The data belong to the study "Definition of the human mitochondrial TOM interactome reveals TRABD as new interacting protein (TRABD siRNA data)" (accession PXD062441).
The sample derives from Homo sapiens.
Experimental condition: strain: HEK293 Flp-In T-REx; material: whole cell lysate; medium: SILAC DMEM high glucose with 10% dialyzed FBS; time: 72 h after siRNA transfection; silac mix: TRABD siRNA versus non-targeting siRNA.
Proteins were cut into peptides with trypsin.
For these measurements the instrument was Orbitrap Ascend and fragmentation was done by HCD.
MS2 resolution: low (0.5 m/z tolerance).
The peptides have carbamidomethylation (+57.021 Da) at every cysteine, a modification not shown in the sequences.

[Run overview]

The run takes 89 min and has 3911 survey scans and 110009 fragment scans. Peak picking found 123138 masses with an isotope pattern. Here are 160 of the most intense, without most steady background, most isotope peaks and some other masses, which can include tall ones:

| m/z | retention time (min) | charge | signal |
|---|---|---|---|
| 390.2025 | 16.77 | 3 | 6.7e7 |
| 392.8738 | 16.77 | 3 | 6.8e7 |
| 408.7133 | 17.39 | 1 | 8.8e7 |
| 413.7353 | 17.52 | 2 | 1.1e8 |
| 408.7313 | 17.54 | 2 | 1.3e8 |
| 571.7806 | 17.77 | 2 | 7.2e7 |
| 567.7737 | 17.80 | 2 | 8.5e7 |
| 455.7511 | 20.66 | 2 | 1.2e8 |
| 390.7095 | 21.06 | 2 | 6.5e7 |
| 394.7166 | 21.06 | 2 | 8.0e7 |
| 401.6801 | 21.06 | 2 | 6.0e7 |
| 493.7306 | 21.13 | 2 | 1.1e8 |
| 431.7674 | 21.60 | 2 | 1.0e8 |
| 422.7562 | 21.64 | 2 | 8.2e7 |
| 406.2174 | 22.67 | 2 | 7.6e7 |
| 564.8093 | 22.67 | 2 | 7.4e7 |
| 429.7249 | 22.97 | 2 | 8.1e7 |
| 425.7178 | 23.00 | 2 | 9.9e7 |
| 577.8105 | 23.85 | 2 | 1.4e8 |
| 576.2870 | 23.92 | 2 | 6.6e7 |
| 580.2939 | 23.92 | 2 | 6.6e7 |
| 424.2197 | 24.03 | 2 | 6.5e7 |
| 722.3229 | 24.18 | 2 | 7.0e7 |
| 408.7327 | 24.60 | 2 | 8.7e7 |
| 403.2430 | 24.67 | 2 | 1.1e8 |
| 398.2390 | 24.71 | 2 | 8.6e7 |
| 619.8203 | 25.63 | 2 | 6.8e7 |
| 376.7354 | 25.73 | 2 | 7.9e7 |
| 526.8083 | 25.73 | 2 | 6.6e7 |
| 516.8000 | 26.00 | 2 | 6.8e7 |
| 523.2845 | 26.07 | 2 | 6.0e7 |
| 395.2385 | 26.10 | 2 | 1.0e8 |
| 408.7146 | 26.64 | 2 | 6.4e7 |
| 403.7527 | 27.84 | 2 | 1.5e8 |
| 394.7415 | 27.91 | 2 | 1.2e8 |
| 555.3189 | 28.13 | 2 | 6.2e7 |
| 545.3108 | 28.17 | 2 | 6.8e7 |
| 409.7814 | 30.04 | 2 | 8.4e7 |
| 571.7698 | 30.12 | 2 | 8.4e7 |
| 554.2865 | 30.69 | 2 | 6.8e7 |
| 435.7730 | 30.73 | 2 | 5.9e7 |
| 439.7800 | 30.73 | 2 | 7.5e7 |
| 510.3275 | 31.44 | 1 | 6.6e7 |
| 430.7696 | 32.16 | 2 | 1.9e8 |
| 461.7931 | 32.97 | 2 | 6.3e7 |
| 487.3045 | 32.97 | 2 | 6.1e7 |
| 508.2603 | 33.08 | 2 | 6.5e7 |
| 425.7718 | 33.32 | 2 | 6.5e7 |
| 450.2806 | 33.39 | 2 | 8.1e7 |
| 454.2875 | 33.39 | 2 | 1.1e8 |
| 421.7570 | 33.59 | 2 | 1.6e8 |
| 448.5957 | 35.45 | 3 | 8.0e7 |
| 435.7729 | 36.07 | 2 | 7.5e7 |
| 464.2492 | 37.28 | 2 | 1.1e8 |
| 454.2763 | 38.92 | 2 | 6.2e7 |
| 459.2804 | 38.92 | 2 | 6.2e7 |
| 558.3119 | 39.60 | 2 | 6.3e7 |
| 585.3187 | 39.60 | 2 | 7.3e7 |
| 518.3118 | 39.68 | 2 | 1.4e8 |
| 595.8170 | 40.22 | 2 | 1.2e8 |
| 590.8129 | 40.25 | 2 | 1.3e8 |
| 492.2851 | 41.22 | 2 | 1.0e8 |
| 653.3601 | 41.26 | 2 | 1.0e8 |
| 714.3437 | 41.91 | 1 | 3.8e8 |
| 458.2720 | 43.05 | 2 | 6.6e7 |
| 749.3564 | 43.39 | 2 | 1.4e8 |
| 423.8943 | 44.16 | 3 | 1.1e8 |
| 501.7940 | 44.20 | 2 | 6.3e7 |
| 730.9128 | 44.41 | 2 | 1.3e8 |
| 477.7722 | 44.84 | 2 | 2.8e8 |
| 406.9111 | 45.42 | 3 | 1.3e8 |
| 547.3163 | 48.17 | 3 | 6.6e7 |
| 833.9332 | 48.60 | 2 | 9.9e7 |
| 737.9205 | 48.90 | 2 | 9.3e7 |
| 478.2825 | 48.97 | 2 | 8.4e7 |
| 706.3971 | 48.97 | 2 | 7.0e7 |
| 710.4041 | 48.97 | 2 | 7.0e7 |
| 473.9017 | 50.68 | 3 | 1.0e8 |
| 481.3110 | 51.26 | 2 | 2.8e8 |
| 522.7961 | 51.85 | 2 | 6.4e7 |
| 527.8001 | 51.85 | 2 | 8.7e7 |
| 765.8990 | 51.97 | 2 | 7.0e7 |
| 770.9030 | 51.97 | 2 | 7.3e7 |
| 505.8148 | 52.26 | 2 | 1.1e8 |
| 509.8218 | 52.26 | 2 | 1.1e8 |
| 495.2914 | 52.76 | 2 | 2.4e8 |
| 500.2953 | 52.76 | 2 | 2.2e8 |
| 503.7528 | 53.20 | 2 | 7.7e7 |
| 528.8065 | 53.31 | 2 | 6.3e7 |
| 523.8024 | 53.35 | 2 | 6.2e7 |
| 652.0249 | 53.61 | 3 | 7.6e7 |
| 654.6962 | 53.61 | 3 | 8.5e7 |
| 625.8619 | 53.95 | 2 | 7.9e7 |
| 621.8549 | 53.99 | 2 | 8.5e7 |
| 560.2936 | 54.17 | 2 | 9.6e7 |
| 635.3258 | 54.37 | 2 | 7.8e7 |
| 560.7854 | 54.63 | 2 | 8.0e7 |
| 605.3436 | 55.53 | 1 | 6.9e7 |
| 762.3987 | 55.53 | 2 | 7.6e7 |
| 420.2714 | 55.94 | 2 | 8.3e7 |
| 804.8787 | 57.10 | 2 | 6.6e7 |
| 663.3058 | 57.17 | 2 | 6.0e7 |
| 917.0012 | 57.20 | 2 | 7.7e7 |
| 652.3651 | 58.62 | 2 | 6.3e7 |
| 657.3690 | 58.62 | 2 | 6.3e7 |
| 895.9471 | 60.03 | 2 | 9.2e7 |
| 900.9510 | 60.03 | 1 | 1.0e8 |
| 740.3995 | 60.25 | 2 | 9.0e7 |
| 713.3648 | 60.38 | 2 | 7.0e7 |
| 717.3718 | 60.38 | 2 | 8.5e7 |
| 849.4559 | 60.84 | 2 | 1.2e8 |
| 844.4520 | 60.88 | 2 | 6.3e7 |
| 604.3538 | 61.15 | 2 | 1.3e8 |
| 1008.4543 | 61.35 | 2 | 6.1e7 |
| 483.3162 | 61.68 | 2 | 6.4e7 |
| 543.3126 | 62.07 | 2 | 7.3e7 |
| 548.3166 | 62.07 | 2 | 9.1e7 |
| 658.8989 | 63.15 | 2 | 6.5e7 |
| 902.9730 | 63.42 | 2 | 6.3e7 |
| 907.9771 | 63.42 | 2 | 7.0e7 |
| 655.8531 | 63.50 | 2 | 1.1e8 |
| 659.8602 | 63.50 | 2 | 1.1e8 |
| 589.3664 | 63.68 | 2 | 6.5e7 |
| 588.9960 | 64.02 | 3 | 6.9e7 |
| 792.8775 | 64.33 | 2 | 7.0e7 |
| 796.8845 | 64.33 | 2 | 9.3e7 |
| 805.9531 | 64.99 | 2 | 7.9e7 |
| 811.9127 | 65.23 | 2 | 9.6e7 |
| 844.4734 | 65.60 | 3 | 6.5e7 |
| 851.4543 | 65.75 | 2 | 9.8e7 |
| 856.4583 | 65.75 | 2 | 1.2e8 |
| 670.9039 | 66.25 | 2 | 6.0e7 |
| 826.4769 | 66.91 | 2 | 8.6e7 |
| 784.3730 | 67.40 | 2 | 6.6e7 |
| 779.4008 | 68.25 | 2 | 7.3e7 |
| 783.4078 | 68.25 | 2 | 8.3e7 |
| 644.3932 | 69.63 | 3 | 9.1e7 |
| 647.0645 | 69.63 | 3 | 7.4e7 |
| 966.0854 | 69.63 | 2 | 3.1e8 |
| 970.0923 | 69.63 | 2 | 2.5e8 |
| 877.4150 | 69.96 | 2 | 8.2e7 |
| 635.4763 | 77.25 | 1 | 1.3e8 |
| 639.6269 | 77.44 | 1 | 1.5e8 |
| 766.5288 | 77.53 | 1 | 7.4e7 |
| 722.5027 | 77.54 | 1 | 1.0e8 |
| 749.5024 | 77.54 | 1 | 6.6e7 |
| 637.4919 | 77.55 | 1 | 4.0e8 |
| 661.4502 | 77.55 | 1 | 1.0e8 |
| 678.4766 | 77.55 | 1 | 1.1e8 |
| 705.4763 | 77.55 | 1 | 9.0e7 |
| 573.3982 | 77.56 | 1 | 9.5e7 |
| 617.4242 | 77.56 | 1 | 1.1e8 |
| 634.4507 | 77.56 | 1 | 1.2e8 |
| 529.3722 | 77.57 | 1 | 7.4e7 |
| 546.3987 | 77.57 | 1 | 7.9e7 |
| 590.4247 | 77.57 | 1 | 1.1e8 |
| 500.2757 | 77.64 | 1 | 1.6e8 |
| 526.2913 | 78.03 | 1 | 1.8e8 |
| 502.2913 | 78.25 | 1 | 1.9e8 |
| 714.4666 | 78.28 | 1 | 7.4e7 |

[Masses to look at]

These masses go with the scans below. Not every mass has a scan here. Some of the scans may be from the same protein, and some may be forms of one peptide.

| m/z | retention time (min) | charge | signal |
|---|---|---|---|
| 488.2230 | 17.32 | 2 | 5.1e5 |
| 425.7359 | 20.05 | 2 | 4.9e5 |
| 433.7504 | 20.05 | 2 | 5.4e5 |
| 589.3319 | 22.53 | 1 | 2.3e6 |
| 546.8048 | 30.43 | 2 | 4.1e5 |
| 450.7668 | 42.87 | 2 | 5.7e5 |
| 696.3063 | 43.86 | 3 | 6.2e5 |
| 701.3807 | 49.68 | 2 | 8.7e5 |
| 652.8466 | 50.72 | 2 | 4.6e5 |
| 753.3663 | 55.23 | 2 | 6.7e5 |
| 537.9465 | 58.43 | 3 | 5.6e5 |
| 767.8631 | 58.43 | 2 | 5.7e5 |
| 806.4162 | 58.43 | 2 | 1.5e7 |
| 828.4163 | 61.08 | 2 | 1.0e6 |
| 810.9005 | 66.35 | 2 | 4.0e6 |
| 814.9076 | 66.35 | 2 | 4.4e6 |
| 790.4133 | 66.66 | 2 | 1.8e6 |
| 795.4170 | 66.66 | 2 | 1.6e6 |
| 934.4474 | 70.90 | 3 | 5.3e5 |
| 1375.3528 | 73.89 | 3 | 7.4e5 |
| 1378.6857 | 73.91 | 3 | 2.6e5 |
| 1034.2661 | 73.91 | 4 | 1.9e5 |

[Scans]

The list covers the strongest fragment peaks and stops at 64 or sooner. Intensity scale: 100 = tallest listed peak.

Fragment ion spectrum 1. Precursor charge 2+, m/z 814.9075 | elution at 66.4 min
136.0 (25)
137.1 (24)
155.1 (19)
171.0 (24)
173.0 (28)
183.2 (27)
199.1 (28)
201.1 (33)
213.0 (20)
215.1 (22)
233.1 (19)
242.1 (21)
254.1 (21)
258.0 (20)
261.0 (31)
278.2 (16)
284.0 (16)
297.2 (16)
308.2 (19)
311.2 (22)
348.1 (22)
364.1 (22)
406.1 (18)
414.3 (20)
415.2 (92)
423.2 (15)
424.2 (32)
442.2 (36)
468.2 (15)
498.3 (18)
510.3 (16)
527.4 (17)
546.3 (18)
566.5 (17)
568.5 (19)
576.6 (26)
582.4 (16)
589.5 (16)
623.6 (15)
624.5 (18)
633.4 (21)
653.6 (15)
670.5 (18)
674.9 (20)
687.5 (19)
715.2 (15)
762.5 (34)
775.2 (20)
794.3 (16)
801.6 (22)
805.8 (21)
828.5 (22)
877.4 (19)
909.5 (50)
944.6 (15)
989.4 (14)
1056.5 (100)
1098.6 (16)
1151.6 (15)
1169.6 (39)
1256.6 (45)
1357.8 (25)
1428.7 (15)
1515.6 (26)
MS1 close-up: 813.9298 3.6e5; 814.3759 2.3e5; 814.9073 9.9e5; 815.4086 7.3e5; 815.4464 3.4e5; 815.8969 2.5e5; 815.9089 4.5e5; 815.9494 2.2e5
Peak assignments: 136.0 (imm Y), 155.1 (y1), 173.0 (a2), 183.2 (b2-H2O), 201.1 (b2), 254.1 (b3-H2O), 415.2 (y3), 442.2 (b5-H2O), 546.3 (y4), 633.4 (y5), 715.2 (y12 2+), 762.5 (y6), 805.8 (prec-H2O 2+), 909.5 (y7), 1056.5 (y8), 1151.6 (y9-H2O), 1169.6 (y9), 1256.6 (y10), 1357.8 (y11), 1428.7 (y12), 1515.6 (y13)
Proposed sequence: ISATSIFFESMPYK[Label:13C(6)15N(2)] (confidence 0.99)
From: Serine hydroxymethyltransferase, mitochondrial (SHMT2, P34897) (or a close relative)

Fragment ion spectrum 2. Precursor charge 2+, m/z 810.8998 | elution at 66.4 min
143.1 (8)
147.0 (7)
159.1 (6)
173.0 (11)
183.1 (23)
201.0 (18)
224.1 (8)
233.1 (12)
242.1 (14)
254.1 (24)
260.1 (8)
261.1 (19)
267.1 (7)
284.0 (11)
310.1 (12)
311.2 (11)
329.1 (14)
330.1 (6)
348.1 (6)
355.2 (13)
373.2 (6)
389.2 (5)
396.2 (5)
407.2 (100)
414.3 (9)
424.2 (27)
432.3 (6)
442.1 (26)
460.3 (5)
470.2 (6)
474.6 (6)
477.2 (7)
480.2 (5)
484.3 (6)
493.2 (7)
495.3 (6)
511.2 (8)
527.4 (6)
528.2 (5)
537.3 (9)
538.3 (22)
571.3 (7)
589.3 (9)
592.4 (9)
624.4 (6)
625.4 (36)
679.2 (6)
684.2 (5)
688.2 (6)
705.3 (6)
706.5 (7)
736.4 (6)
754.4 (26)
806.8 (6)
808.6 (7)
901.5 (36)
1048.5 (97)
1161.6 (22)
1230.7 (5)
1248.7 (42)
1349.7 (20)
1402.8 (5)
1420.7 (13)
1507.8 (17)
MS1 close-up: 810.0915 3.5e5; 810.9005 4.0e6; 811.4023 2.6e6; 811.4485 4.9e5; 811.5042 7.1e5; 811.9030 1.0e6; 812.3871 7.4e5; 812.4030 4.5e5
Against scan 1, the neutral mass is about 8.02 Da lighter. Shared peaks include scan 1's b2. Moved by the same mass: that scan's y3 to 407.2, y4 to 538.3, y5 to 625.4, y6 to 754.4, y7 to 901.5.
Peak assignments: 173.0 (a2), 183.1 (b2-H2O), 201.0 (b2), 254.1 (b3-H2O), 310.1 (y2), 355.2 (b4-H2O), 373.2 (b4), 389.2 (y3-H2O), 407.2 (y3), 432.3 (a5), 442.1 (b5-H2O or y7-H2O 2+), 460.3 (b5), 538.3 (y4), 625.4 (y5), 736.4 (y6-H2O), 754.4 (y6), 901.5 (y7), 1048.5 (y8), 1161.6 (y9), 1230.7 (y10-H2O), 1248.7 (y10), 1349.7 (y11), 1402.8 (y12-H2O), 1420.7 (y12), 1507.8 (y13)
Proposed sequence: ISATSIFFESMPYK (confidence 0.99)
From: Serine hydroxymethyltransferase, mitochondrial (SHMT2, P34897) (or a close relative)

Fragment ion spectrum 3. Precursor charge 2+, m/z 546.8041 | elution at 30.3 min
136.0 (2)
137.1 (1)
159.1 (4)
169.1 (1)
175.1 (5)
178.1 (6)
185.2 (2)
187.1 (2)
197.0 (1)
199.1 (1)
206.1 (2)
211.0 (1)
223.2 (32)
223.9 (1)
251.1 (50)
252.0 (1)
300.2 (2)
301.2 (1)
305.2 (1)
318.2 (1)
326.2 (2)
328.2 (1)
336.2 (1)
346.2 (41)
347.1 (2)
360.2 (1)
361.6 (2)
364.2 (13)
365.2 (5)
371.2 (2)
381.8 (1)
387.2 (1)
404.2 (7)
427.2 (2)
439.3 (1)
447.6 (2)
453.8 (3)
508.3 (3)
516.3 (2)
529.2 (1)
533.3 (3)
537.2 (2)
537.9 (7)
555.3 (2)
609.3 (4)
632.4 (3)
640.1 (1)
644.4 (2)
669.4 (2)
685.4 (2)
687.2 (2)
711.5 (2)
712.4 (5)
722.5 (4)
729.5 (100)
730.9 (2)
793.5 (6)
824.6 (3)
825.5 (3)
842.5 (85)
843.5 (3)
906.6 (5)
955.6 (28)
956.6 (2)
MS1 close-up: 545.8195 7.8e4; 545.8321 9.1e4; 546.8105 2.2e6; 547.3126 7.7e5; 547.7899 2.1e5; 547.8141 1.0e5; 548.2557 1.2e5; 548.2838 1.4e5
Peak assignments: 453.8 (y8 2+), 508.3 (y4), 537.9 (prec-H2O 2+), 609.3 (y5), 793.5 (y7), 906.6 (y8)
Proposed sequence: SVLALTHEGR[Label:13C(6)15N(4)] (confidence 0.75)
From: Prostaglandin F2 receptor negative regulator (PTGFRN, Q9P2B2), if the peptide is right

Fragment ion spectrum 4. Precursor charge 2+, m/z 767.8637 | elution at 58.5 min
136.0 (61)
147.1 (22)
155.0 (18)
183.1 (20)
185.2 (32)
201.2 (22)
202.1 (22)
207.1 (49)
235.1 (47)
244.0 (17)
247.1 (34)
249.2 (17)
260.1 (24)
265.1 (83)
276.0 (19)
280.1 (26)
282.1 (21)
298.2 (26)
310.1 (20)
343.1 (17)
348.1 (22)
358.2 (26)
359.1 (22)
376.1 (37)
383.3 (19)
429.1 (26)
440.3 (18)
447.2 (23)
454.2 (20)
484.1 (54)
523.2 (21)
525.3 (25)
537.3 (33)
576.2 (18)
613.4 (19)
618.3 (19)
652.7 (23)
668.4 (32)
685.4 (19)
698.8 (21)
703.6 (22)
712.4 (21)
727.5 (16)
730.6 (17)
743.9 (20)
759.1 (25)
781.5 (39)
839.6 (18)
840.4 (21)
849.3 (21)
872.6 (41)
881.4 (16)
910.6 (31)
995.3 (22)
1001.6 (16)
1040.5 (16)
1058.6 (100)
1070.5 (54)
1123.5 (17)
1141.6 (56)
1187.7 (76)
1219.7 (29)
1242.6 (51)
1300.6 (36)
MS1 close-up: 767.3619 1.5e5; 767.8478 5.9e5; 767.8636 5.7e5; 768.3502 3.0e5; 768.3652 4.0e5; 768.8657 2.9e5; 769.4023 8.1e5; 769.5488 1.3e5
Peak assignments: 136.0 (imm Y), 185.2 (y1), 207.1 (a2), 235.1 (b2), 280.1 (y2-H2O), 298.2 (y2), 348.1 (b3), 484.1 (y3), 613.4 (y4), 712.4 (y5), 759.1 (prec-H2O 2+), 872.6 (y6), 1001.6 (y7), 1040.5 (y8-H2O), 1058.6 (y8), 1187.7 (y9), 1300.6 (y10)
Proposed sequence: AYLEGECVEWLR[Label:13C(6)15N(4)] (confidence 0.99)
From: HLA class I histocompatibility antigen, B alpha chain (HLA-B, P01889)

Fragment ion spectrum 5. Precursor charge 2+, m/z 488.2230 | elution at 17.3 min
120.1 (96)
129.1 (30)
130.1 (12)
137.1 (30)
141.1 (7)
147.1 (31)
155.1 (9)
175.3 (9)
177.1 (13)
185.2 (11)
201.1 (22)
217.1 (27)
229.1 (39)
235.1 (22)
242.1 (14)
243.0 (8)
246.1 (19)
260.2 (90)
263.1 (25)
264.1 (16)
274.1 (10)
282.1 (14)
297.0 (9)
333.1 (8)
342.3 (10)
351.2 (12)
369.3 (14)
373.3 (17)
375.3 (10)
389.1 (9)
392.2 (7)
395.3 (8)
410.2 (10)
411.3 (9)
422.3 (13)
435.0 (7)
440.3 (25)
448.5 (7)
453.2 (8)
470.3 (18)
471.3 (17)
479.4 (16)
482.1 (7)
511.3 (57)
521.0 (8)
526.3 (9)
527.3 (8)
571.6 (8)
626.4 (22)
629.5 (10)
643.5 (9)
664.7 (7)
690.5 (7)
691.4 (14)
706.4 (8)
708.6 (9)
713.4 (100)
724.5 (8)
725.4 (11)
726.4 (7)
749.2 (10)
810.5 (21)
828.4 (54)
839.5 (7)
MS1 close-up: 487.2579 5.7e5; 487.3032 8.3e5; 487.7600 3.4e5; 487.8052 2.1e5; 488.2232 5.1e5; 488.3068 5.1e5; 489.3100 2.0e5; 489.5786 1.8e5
Peak assignments: 185.2 (y1), 235.1 (a2), 263.1 (b2), 282.1 (y2), 333.1 (b3-NH3), 351.2 (y3-H2O), 369.3 (y3), 422.3 (y4-H2O), 440.3 (y4), 479.4 (prec-H2O 2+), 511.3 (y5), 626.4 (y6), 713.4 (y7), 828.4 (y8)
Proposed sequence: FDSDAASPR[Label:13C(6)15N(4)] (confidence 0.99)
From: HLA class I histocompatibility antigen, B alpha chain (HLA-B, P01889) (or a close relative)

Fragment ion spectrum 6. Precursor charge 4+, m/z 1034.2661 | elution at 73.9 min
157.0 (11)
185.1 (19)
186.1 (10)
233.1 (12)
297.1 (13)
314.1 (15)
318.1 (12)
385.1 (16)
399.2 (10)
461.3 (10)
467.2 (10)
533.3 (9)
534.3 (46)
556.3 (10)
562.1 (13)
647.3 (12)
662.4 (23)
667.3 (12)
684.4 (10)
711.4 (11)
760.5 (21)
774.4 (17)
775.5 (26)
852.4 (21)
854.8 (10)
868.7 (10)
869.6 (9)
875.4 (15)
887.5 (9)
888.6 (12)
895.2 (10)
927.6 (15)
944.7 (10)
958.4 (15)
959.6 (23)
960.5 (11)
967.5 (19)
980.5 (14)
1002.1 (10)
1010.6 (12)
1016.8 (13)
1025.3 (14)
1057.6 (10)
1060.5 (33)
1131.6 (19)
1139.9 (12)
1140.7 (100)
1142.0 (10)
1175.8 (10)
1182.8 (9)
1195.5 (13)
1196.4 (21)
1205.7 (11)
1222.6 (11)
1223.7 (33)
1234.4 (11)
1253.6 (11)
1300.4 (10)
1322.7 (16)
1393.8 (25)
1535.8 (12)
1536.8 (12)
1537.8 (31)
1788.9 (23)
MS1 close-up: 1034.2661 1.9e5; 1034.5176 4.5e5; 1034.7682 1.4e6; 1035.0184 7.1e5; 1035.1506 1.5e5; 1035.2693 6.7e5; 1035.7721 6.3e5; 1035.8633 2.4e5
Peak assignments: 157.0 (a2), 185.1 (y1 or b2), 314.1 (b3), 385.1 (b4), 534.3 (y4), 647.3 (b6), 662.4 (y5), 760.5 (b7), 775.5 (y6), 875.4 (b8), 888.6 (y7), 895.2 (y16 2+), 959.6 (y8), 960.5 (y8 13C), 1010.6 (y19 2+), 1060.5 (y9), 1140.7 (y21 2+), 1205.7 (y10-H2O), 1223.7 (y10), 1322.7 (y11), 1393.8 (y12), 1537.8 (b29 2+), 1788.9 (y16)
Proposed sequence: ALEAFDLDPAQWGVNVQPYSGSPANLAVYTALLQPHDR[Label:13C(6)15N(4)] (confidence 0.90)
From: Serine hydroxymethyltransferase, mitochondrial (SHMT2, P34897)

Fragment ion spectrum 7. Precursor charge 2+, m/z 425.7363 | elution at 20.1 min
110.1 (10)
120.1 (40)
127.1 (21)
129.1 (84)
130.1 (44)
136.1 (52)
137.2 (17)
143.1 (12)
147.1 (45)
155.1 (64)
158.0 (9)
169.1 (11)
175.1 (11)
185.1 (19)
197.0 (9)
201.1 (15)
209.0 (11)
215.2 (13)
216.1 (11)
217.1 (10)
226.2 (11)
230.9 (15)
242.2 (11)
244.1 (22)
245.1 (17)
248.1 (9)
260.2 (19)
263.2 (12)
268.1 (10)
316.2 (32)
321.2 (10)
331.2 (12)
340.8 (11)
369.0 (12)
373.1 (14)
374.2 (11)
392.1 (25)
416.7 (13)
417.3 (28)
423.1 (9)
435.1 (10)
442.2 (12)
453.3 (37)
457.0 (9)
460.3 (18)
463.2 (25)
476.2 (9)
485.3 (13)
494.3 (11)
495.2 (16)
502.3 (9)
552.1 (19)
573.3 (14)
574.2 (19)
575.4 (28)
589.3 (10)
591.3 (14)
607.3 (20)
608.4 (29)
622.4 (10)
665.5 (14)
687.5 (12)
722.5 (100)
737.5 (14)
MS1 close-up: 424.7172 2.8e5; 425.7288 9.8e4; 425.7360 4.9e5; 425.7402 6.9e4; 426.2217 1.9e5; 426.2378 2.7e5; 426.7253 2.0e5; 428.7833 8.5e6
Peak assignments: 120.1 (imm F), 129.1 (y1-H2O), 147.1 (y1), 242.2 (y2-H2O), 248.1 (a2), 260.2 (y2), 331.2 (y3), 373.1 (b3-H2O), 416.7 (prec-H2O 2+), 442.2 (y4-H2O), 460.3 (y4), 574.2 (b5-NH3), 575.4 (y5), 591.3 (b5), 722.5 (y6)
Proposed sequence: KFDEALK (confidence 0.99)
From: ATP-dependent 6-phosphofructokinase, muscle type (PFKM, P08237)

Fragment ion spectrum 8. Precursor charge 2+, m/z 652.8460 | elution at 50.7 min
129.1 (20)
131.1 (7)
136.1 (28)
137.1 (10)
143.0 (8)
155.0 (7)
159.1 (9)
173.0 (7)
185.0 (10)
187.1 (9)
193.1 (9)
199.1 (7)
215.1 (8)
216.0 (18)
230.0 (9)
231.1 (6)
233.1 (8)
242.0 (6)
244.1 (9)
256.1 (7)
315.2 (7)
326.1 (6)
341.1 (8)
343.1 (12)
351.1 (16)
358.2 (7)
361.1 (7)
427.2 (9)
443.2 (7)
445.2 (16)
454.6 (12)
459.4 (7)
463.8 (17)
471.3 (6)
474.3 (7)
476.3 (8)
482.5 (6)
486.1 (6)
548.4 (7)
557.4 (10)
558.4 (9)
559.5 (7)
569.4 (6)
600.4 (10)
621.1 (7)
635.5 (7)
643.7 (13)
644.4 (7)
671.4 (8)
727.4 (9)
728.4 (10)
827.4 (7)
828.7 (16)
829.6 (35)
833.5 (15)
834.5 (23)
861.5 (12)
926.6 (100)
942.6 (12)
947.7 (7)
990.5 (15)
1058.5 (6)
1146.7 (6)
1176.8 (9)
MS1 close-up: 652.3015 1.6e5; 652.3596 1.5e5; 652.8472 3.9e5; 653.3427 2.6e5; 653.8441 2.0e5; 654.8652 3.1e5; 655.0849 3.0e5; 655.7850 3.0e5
Peak assignments: 131.1 (a2), 136.1 (imm Y), 159.1 (b2), 185.0 (y1), 199.1 (b3-NH3), 216.0 (b3), 351.1 (a4), 361.1 (b4-H2O), 427.2 (y3-H2O), 445.2 (y3), 463.8 (y8 2+), 476.3 (b5), 558.4 (y4), 600.4 (y11-H2O 2+), 643.7 (prec-H2O 2+), 671.4 (y5), 829.6 (y7), 926.6 (y8), 1146.7 (y10)
Proposed sequence: SAGYPGTLIPYR[Label:13C(6)15N(4)] (confidence 0.99)
From: Dehydrogenase/reductase SDR family member 11 (DHRS11, Q6UWP2)

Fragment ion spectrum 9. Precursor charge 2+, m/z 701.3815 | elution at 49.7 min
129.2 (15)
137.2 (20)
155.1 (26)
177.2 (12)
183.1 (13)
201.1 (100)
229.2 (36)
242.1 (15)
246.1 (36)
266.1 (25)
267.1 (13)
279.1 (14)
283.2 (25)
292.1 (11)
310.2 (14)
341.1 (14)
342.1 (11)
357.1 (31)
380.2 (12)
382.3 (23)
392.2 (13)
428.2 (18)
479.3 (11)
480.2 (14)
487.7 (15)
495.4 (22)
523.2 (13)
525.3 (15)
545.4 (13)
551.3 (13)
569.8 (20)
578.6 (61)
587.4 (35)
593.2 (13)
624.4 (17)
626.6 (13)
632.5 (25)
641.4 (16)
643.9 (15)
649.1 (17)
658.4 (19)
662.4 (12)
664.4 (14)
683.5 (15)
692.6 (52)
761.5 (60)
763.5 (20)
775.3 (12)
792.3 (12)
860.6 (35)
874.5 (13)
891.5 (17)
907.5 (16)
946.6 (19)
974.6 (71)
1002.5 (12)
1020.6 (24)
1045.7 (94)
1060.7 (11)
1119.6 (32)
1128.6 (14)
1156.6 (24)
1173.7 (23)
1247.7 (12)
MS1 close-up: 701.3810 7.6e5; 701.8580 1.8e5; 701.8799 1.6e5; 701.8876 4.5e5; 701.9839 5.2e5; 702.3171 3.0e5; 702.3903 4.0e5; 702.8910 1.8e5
Peak assignments: 137.2 (y1-H2O), 155.1 (y1), 201.1 (a2), 229.2 (b2), 283.2 (y2), 357.1 (b3), 382.3 (y3), 428.2 (b4), 495.4 (y4), 525.3 (b5-NH3), 578.6 (y10-H2O 2+), 587.4 (y10 2+), 624.4 (b6-NH3 or b11 2+), 632.5 (y5), 641.4 (b6), 692.6 (prec-H2O 2+), 761.5 (y6), 860.6 (y7), 907.5 (b8), 974.6 (y8), 1002.5 (b9-H2O), 1020.6 (b9), 1045.7 (y9), 1119.6 (b10), 1173.7 (y10), 1247.7 (b11)
Proposed sequence: DLQANVEHLVQK[Label:13C(6)15N(2)] (confidence 0.99)
From: ATP-dependent 6-phosphofructokinase, muscle type (PFKM, P08237)

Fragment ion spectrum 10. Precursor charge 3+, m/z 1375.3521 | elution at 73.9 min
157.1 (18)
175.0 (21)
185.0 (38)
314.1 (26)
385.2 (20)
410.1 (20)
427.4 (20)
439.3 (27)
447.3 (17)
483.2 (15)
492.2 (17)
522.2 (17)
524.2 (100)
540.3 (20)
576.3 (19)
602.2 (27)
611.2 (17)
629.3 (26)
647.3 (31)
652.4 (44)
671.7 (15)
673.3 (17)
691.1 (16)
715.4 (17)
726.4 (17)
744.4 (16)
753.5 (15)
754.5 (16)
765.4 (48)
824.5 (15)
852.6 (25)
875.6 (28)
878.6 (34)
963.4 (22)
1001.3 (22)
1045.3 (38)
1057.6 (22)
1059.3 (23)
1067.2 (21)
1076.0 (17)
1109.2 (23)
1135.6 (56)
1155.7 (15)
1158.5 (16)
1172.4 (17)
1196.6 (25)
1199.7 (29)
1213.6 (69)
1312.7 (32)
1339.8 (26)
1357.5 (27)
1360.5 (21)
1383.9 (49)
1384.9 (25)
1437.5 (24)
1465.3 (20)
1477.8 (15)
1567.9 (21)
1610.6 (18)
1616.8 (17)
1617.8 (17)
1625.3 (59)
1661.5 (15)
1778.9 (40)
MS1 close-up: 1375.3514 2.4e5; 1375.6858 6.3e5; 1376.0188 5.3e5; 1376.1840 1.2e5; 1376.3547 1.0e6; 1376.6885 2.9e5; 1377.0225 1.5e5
Relative to scan 6, the neutral mass is about 10.00 Da lighter. Recurring here: that scan's b3, b4, b6 and b8. Moved by the same mass: that scan's y4 to 524.2, y5 to 652.4, y6 to 765.4, y7 to 878.6, y10 to 1213.6.
Peak assignments: 157.1 (a2 or y1-H2O), 175.0 (y1), 185.0 (b2), 314.1 (b3), 385.2 (b4), 410.1 (y3-NH3), 427.4 (y3), 524.2 (y4), 629.3 (b6-H2O), 647.3 (b6), 652.4 (y5), 765.4 (y6), 875.6 (b8), 878.6 (y7), 1135.6 (y21 2+), 1196.6 (y10-NH3), 1199.7 (y22 2+), 1213.6 (y10), 1312.7 (y11), 1339.8 (b12-H2O), 1357.5 (b12), 1383.9 (y12), 1384.9 (y12 13C), 1567.9 (y29-H2O 2+), 1610.6 (y14 or b15-NH3), 1625.3 (y30 2+), 1778.9 (y16)
Proposed sequence: ALEAFDLDPAQWGVNVQPYSGSPANLAVYTALLQPHDR (confidence 0.99)
From: Serine hydroxymethyltransferase, mitochondrial (SHMT2, P34897)

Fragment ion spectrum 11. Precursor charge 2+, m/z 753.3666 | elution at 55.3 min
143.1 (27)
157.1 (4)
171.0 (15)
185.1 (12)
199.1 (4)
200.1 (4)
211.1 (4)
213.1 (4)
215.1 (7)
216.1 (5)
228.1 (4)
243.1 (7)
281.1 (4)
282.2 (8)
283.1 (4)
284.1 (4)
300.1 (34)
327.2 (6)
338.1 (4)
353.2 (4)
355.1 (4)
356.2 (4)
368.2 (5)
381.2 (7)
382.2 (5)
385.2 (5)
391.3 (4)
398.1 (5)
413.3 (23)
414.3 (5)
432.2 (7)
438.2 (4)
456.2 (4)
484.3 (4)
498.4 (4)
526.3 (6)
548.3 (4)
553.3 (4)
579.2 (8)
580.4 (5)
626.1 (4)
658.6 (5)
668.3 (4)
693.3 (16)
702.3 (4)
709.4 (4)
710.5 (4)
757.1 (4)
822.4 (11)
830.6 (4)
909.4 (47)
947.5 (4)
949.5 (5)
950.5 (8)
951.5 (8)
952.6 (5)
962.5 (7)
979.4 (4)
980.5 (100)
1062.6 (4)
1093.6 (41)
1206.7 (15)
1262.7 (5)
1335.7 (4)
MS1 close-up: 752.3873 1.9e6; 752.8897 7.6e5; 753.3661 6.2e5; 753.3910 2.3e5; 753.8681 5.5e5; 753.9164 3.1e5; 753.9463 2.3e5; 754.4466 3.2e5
Peak assignments: 143.1 (a2), 171.0 (b2), 185.1 (y1), 282.2 (b3-H2O), 300.1 (b3), 385.2 (a4), 413.3 (b4), 432.2 (y3), 498.4 (a5), 526.3 (b5), 579.2 (y4), 668.3 (y11 2+), 693.3 (y5), 822.4 (y6), 909.4 (y7), 962.5 (y8-H2O), 980.5 (y8), 1093.6 (y9), 1206.7 (y10), 1335.7 (y11)
Proposed sequence: GLELIASENFCSR[Label:13C(6)15N(4)] (confidence 0.99)
From: Serine hydroxymethyltransferase, mitochondrial (SHMT2, P34897)

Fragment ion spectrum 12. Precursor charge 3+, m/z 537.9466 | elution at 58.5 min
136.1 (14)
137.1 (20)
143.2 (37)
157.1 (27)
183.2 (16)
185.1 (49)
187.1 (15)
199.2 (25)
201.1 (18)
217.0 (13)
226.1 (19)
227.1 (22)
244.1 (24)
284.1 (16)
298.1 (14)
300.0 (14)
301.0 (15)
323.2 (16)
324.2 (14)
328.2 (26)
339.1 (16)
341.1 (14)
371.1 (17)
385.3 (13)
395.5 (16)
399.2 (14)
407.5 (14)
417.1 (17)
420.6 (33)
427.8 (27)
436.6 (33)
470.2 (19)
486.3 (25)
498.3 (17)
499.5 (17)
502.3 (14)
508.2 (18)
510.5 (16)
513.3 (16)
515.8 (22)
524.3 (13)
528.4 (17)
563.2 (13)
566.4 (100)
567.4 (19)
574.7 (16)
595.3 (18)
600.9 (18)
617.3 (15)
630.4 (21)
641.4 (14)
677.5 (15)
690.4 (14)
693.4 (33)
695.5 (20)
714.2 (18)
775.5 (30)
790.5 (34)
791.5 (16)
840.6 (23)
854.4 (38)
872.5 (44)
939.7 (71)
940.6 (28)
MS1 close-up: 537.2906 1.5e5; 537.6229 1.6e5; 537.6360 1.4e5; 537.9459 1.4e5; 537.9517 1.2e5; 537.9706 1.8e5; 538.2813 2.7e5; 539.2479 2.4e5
Peak assignments: 143.2 (a2), 185.1 (y1), 284.1 (y2 or b3), 371.1 (y3 or b7 2+), 436.6 (y8 2+), 486.3 (y4), 498.3 (b5 or b10 2+), 617.3 (y5), 775.5 (y7), 872.5 (y8)
Proposed sequence: AVLVDLEPGTMDSVR[Label:13C(6)15N(4)] (confidence 0.99)
From: Tubulin beta-4B chain (TUBB4B, P68371) (or a close relative)

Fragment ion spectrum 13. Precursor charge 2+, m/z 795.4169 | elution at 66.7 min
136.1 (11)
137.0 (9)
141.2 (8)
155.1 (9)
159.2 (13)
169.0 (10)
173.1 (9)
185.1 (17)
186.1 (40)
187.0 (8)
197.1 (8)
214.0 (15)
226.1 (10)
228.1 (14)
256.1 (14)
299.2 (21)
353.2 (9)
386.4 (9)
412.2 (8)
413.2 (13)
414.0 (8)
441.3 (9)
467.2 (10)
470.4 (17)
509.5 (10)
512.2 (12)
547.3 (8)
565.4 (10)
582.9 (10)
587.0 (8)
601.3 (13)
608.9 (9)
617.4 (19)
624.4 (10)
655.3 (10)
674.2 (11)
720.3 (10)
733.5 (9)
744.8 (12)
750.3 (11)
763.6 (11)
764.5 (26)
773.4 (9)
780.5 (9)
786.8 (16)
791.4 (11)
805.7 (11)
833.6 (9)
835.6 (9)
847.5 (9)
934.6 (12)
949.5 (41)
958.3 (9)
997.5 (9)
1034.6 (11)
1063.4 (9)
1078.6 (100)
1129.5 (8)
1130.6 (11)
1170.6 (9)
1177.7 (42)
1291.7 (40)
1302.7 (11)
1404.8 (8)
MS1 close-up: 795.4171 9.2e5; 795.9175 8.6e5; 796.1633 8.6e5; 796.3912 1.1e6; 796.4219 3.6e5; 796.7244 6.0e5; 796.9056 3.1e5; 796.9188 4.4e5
Peak assignments: 169.0 (b2-NH3), 185.1 (y1), 186.1 (b2), 256.1 (y2), 299.2 (b3), 413.2 (b4), 470.4 (y4), 512.2 (b5), 617.4 (y5), 624.4 (b6-NH3), 764.5 (y6), 835.6 (y7), 949.5 (y8), 1078.6 (y9), 1177.7 (y10), 1291.7 (y11), 1404.8 (y12)
Proposed sequence: ANINVENAFFTLAR[Label:13C(6)15N(4)] (confidence 0.99)
From: Ras-related protein Rab-8A (RAB8A, P61006)

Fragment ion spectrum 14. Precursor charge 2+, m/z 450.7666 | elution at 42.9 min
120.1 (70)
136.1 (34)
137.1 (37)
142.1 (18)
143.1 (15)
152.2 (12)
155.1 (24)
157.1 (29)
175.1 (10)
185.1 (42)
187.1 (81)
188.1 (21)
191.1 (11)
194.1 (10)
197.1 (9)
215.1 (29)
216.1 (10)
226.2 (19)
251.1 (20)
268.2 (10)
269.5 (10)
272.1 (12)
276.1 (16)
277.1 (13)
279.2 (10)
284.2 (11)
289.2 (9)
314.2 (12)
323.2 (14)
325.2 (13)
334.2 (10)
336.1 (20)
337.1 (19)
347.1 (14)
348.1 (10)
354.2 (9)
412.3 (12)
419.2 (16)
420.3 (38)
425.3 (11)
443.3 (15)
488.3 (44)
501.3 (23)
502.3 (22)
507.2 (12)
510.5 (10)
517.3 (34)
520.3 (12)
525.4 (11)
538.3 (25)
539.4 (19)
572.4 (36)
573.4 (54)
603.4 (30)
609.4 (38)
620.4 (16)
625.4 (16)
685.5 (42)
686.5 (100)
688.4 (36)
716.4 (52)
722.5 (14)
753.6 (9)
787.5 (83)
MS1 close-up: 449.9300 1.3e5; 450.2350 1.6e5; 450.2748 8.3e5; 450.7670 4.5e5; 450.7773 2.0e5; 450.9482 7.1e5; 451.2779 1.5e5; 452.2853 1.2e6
Peak assignments: 136.1 (imm Y), 137.1 (y1-H2O), 155.1 (y1), 157.1 (a2), 185.1 (b2), 268.2 (y2), 325.2 (y3), 488.3 (y4), 603.4 (y5), 716.4 (y6), 787.5 (y7)
Proposed sequence: LALDYGIK[Label:13C(6)15N(2)] (confidence 0.70); LAIDYGIK[Label:13C(6)15N(2)] (confidence 0.30)
From: Ras-related protein Rab-8A (RAB8A, P61006) (or a close relative)

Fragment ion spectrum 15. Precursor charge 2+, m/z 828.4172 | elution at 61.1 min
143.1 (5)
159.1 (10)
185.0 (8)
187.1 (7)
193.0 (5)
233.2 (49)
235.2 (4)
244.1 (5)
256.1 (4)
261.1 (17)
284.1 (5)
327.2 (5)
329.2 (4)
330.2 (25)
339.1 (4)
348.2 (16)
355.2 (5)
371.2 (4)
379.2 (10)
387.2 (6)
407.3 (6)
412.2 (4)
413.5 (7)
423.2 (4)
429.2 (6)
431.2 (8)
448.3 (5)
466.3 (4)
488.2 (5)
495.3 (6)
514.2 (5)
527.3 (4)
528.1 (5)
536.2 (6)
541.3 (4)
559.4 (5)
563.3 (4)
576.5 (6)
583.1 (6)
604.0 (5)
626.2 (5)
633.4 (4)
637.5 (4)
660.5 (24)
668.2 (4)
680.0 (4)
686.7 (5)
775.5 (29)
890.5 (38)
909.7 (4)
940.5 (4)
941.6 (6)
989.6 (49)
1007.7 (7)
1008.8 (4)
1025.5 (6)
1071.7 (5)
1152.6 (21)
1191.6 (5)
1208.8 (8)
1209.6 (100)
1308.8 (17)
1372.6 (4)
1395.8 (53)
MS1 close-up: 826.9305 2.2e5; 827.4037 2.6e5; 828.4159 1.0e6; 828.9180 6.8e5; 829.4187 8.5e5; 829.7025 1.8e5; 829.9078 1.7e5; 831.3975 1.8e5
Peak assignments: 185.0 (y1), 233.2 (a2), 261.1 (b2), 284.1 (y2), 330.2 (b3-H2O), 348.2 (b3), 429.2 (b4-H2O), 431.2 (y3), 495.3 (y8 2+), 541.3 (y4-H2O), 559.4 (y4), 660.5 (y5), 775.5 (y6), 890.5 (y7), 989.6 (y8), 1152.6 (y9), 1191.6 (y10-H2O), 1209.6 (y10), 1308.8 (y11), 1372.6 (b12), 1395.8 (y12)
Proposed sequence: FISVGYVDDTQFVR[Label:13C(6)15N(4)] (confidence 0.99)
From: HLA class I histocompatibility antigen, B alpha chain (HLA-B, P01889) (or a close relative)

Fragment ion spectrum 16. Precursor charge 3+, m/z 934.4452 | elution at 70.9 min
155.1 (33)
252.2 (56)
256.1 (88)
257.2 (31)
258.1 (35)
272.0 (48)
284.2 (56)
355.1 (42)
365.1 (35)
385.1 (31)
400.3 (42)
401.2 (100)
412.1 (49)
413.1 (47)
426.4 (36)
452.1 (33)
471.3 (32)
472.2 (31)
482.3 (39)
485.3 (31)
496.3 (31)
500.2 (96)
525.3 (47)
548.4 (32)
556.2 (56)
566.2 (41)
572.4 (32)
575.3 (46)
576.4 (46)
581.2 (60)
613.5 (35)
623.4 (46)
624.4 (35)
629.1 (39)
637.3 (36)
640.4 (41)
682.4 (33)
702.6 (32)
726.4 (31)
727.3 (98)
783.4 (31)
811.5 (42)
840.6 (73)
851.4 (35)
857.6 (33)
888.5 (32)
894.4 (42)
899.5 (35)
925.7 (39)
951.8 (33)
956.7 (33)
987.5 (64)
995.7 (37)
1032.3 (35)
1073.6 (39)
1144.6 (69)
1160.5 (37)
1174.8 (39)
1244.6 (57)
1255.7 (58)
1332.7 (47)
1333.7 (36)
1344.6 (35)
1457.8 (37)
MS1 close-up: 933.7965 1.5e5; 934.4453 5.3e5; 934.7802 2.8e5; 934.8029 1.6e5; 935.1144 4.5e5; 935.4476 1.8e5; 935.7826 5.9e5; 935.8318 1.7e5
Peak assignments: 155.1 (y1), 252.2 (y2), 412.1 (y3), 485.3 (b4), 525.3 (y4), 556.2 (b5), 637.3 (b11 2+), 640.4 (y5), 727.3 (y6), 783.4 (b7), 987.5 (y8), 1160.5 (b10), 1244.6 (y10), 1344.6 (b12), 1457.8 (y13)
Proposed sequence: AIHYALNCCGLAGGVEQFISDICPK[Label:13C(6)15N(2)] (confidence 0.99)
From: CD9 antigen (CD9, P21926)

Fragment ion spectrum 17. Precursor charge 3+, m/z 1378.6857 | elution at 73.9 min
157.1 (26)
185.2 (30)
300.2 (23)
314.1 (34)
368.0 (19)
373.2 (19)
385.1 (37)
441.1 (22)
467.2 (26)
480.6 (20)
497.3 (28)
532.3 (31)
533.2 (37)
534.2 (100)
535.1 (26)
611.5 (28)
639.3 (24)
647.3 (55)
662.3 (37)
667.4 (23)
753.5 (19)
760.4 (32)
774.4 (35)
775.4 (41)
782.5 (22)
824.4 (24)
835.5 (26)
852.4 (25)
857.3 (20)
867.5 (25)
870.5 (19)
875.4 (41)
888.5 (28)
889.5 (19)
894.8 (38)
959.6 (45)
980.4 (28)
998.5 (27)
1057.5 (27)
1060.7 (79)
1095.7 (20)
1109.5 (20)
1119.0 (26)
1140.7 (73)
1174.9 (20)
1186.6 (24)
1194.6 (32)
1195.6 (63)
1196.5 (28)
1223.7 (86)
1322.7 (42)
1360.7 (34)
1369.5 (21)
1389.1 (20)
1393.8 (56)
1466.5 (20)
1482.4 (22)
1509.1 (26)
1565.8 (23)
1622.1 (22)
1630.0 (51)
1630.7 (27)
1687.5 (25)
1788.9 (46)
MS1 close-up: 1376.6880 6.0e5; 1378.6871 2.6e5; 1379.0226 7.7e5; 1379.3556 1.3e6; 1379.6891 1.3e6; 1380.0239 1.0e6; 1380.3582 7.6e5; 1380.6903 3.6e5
The same neutral mass as scan 6, in a different charge state and at about the same time. The peaks in common include scan 6's y7, y8, y9, y10, y11, y12, y16 and y21 2+.
Peak assignments: 157.1 (a2), 185.2 (y1 or b2), 300.2 (y2), 314.1 (b3), 385.1 (b4), 480.6 (y8 2+), 532.3 (b5), 534.2 (y4), 535.1 (y4 13C), 647.3 (b6), 662.3 (y5), 760.4 (b7), 775.4 (y6), 857.3 (b8-H2O), 870.5 (y7-H2O), 875.4 (b8), 888.5 (y7), 889.5 (y7 13C), 959.6 (y8), 1060.7 (y9), 1140.7 (y21 2+), 1223.7 (y10), 1322.7 (y11), 1360.7 (y25 2+), 1389.1 (y26 2+), 1393.8 (y12), 1482.4 (y27 2+), 1630.7 (y30 2+), 1788.9 (y16)
Proposed sequence: ALEAFDLDPAQWGVNVQPYSGSPANLAVYTALLQPHDR[Label:13C(6)15N(4)] (confidence 0.99)
From: Serine hydroxymethyltransferase, mitochondrial (SHMT2, P34897)

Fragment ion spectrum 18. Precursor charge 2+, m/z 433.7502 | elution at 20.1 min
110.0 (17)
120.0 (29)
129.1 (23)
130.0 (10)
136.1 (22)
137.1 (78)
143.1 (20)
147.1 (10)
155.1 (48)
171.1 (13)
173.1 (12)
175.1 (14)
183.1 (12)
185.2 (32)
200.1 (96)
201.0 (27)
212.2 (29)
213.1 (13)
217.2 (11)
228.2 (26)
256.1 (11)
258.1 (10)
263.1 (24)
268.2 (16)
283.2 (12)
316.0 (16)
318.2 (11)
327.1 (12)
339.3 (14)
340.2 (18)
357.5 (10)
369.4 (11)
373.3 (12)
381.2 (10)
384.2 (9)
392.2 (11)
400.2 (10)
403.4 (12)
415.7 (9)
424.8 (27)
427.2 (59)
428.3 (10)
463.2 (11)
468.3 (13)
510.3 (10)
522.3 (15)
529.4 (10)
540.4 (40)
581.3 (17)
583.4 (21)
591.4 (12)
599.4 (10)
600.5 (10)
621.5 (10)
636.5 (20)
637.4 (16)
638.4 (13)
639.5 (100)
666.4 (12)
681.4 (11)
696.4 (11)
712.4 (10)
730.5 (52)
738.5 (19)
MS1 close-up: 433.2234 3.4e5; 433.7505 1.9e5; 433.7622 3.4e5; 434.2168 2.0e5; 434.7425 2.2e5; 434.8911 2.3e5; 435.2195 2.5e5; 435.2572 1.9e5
Peak assignments: 120.0 (imm F), 137.1 (y1-H2O), 155.1 (y1), 268.2 (y2), 339.3 (y3), 381.2 (b3-H2O), 424.8 (prec-H2O 2+), 468.3 (y4), 510.3 (b4-H2O), 581.3 (b5-H2O), 583.4 (y5), 599.4 (b5), 712.4 (b6), 730.5 (y6)
Proposed sequence: K[Label:13C(6)15N(2)]FDEALK[Label:13C(6)15N(2)] (confidence 0.99)
From: ATP-dependent 6-phosphofructokinase, muscle type (PFKM, P08237)

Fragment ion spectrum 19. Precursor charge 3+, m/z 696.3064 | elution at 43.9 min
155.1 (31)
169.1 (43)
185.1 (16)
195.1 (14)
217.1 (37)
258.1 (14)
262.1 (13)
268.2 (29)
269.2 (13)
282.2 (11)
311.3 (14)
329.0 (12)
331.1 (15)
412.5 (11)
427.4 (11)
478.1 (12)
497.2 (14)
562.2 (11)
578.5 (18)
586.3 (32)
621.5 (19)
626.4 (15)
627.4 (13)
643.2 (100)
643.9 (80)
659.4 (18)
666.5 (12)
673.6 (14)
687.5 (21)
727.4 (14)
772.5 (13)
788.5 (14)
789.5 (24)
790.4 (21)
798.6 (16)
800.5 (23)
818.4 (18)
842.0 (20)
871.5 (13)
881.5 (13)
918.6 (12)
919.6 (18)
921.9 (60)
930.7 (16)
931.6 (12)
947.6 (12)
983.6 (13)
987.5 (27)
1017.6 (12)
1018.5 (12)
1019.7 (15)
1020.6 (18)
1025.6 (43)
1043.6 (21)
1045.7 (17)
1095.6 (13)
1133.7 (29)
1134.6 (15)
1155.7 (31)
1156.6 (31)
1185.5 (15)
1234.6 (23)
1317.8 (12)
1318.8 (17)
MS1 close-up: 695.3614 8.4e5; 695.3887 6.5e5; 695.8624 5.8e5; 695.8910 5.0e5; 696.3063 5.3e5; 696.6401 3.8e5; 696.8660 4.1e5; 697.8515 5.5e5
Peak assignments: 155.1 (y1), 217.1 (a2), 586.3 (y5), 798.6 (y14 2+), 800.5 (y7), 842.0 (y15 2+), 871.5 (y8), 921.9 (y16 2+), 987.5 (y17 2+), 1025.6 (y10), 1185.5 (y11)
Proposed sequence: LMCSLCHCPGATIGCDVK[Label:13C(6)15N(2)] (confidence 0.99)
From: PHD finger protein 6 (PHF6, Q8IWS0)

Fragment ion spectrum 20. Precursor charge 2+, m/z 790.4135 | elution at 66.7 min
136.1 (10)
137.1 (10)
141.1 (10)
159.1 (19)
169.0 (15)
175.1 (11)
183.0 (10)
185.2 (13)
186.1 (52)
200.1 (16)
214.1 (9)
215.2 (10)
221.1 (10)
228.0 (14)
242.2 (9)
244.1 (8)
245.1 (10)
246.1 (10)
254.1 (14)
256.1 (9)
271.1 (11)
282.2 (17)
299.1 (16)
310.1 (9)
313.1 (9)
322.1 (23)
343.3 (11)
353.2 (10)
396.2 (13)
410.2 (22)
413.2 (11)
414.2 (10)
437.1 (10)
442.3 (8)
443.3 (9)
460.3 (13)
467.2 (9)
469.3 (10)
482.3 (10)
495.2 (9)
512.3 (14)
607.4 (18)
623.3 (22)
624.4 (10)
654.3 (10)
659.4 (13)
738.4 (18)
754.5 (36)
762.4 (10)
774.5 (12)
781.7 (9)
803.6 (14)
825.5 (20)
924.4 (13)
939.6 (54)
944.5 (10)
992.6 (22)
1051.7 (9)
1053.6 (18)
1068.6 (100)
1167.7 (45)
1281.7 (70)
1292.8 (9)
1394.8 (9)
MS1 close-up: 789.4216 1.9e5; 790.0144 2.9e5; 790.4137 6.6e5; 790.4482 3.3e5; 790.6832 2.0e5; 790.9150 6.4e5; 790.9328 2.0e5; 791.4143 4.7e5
Relative to scan 13, the neutral mass is about 10.01 Da lighter. The peaks in common include that scan's b2, b3, b4 and b5. Moved by the same mass: scan 13's y1 to 175.1, y2 to 246.1, y4 to 460.3, y5 to 607.4, y6 to 754.5.
Peak assignments: 169.0 (b2-NH3), 175.1 (y1), 186.1 (b2), 246.1 (y2), 271.1 (a3), 282.2 (b3-NH3), 299.1 (b3), 396.2 (b4-NH3), 413.2 (b4), 442.3 (y4-H2O), 443.3 (y4-NH3), 460.3 (y4), 495.2 (b5-NH3), 512.3 (b5), 607.4 (y5), 623.3 (b6-H2O), 624.4 (b6-H2O 13C), 738.4 (b7-NH3), 754.5 (y6), 781.7 (prec-H2O 2+), 825.5 (y7), 939.6 (y8), 1068.6 (y9), 1167.7 (y10), 1281.7 (y11), 1394.8 (y12)
Proposed sequence: ANINVENAFFTLAR (confidence 0.99)
From: Ras-related protein Rab-8A (RAB8A, P61006)

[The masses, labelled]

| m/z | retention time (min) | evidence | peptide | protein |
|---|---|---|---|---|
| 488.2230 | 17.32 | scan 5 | FDSDAASPR[Label:13C(6)15N(4)] | HLA-B (or a close relative) |
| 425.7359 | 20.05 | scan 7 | KFDEALK | PFKM |
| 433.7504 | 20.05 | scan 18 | K[Label:13C(6)15N(2)]FDEALK[Label:13C(6)15N(2)] | PFKM |
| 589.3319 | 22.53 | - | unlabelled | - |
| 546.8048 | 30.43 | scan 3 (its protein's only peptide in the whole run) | SVLALTHEGR[Label:13C(6)15N(4)] (uncertain) | PTGFRN, if the peptide is right (rests on one peptide) |
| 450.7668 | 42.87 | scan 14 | LALDYGIK[Label:13C(6)15N(2)] (I or L uncertain) | RAB8A (or a close relative) |
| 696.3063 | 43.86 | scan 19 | LMCSLCHCPGATIGCDVK[Label:13C(6)15N(2)] | PHF6 |
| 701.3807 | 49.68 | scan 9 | DLQANVEHLVQK[Label:13C(6)15N(2)] | PFKM |
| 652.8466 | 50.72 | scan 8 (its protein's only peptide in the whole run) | SAGYPGTLIPYR[Label:13C(6)15N(4)] | DHRS11 (rests on one peptide) |
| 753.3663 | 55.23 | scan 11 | GLELIASENFCSR[Label:13C(6)15N(4)] | SHMT2 |
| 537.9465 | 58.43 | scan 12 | AVLVDLEPGTMDSVR[Label:13C(6)15N(4)] | TUBB4B (or a close relative) |
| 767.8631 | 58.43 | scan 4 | AYLEGECVEWLR[Label:13C(6)15N(4)] | HLA-B |
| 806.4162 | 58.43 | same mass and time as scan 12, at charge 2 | AVLVDLEPGTMDSVR[Label:13C(6)15N(4)] | TUBB4B (or a close relative) |
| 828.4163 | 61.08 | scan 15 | FISVGYVDDTQFVR[Label:13C(6)15N(4)] | HLA-B (or a close relative) |
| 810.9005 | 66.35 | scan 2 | ISATSIFFESMPYK | SHMT2 (or a close relative) |
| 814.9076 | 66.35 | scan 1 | ISATSIFFESMPYK[Label:13C(6)15N(2)] | SHMT2 (or a close relative) |
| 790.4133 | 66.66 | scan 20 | ANINVENAFFTLAR | RAB8A |
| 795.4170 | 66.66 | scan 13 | ANINVENAFFTLAR[Label:13C(6)15N(4)] | RAB8A |
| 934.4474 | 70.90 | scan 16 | AIHYALNCCGLAGGVEQFISDICPK[Label:13C(6)15N(2)] | CD9 |
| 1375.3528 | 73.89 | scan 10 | ALEAFDLDPAQWGVNVQPYSGSPANLAVYTALLQPHDR | SHMT2 |
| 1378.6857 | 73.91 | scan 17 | ALEAFDLDPAQWGVNVQPYSGSPANLAVYTALLQPHDR[Label:13C(6)15N(4)] | SHMT2 |
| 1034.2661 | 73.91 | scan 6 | ALEAFDLDPAQWGVNVQPYSGSPANLAVYTALLQPHDR[Label:13C(6)15N(4)] | SHMT2 |

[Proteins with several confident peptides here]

- Scans 1, 2, 6, 10, 11 and 17: 3 peptides of Serine hydroxymethyltransferase, mitochondrial (SHMT2, P34897). These scans cover residues 70-82, 123-160 and 183-196 of its 504 residues. 1 of the peptides could also come from a close relative.
- Scans 4, 5 and 15: 3 peptides of HLA class I histocompatibility antigen, B alpha chain (HLA-B, P01889). These scans cover residues 46-68 and 182-193 of its 362 residues. 2 of the peptides could also come from a close relative.
- Scans 7, 9 and 18: 2 peptides of ATP-dependent 6-phosphofructokinase, muscle type (PFKM, P08237). These scans cover residues 366-372 and 604-615 of its 780 residues.
- Scans 13, 14 and 20: 2 peptides of Ras-related protein Rab-8A (RAB8A, P61006). These scans cover residues 139-146 and 154-167 of its 207 residues. 1 of the peptides could also come from a close relative.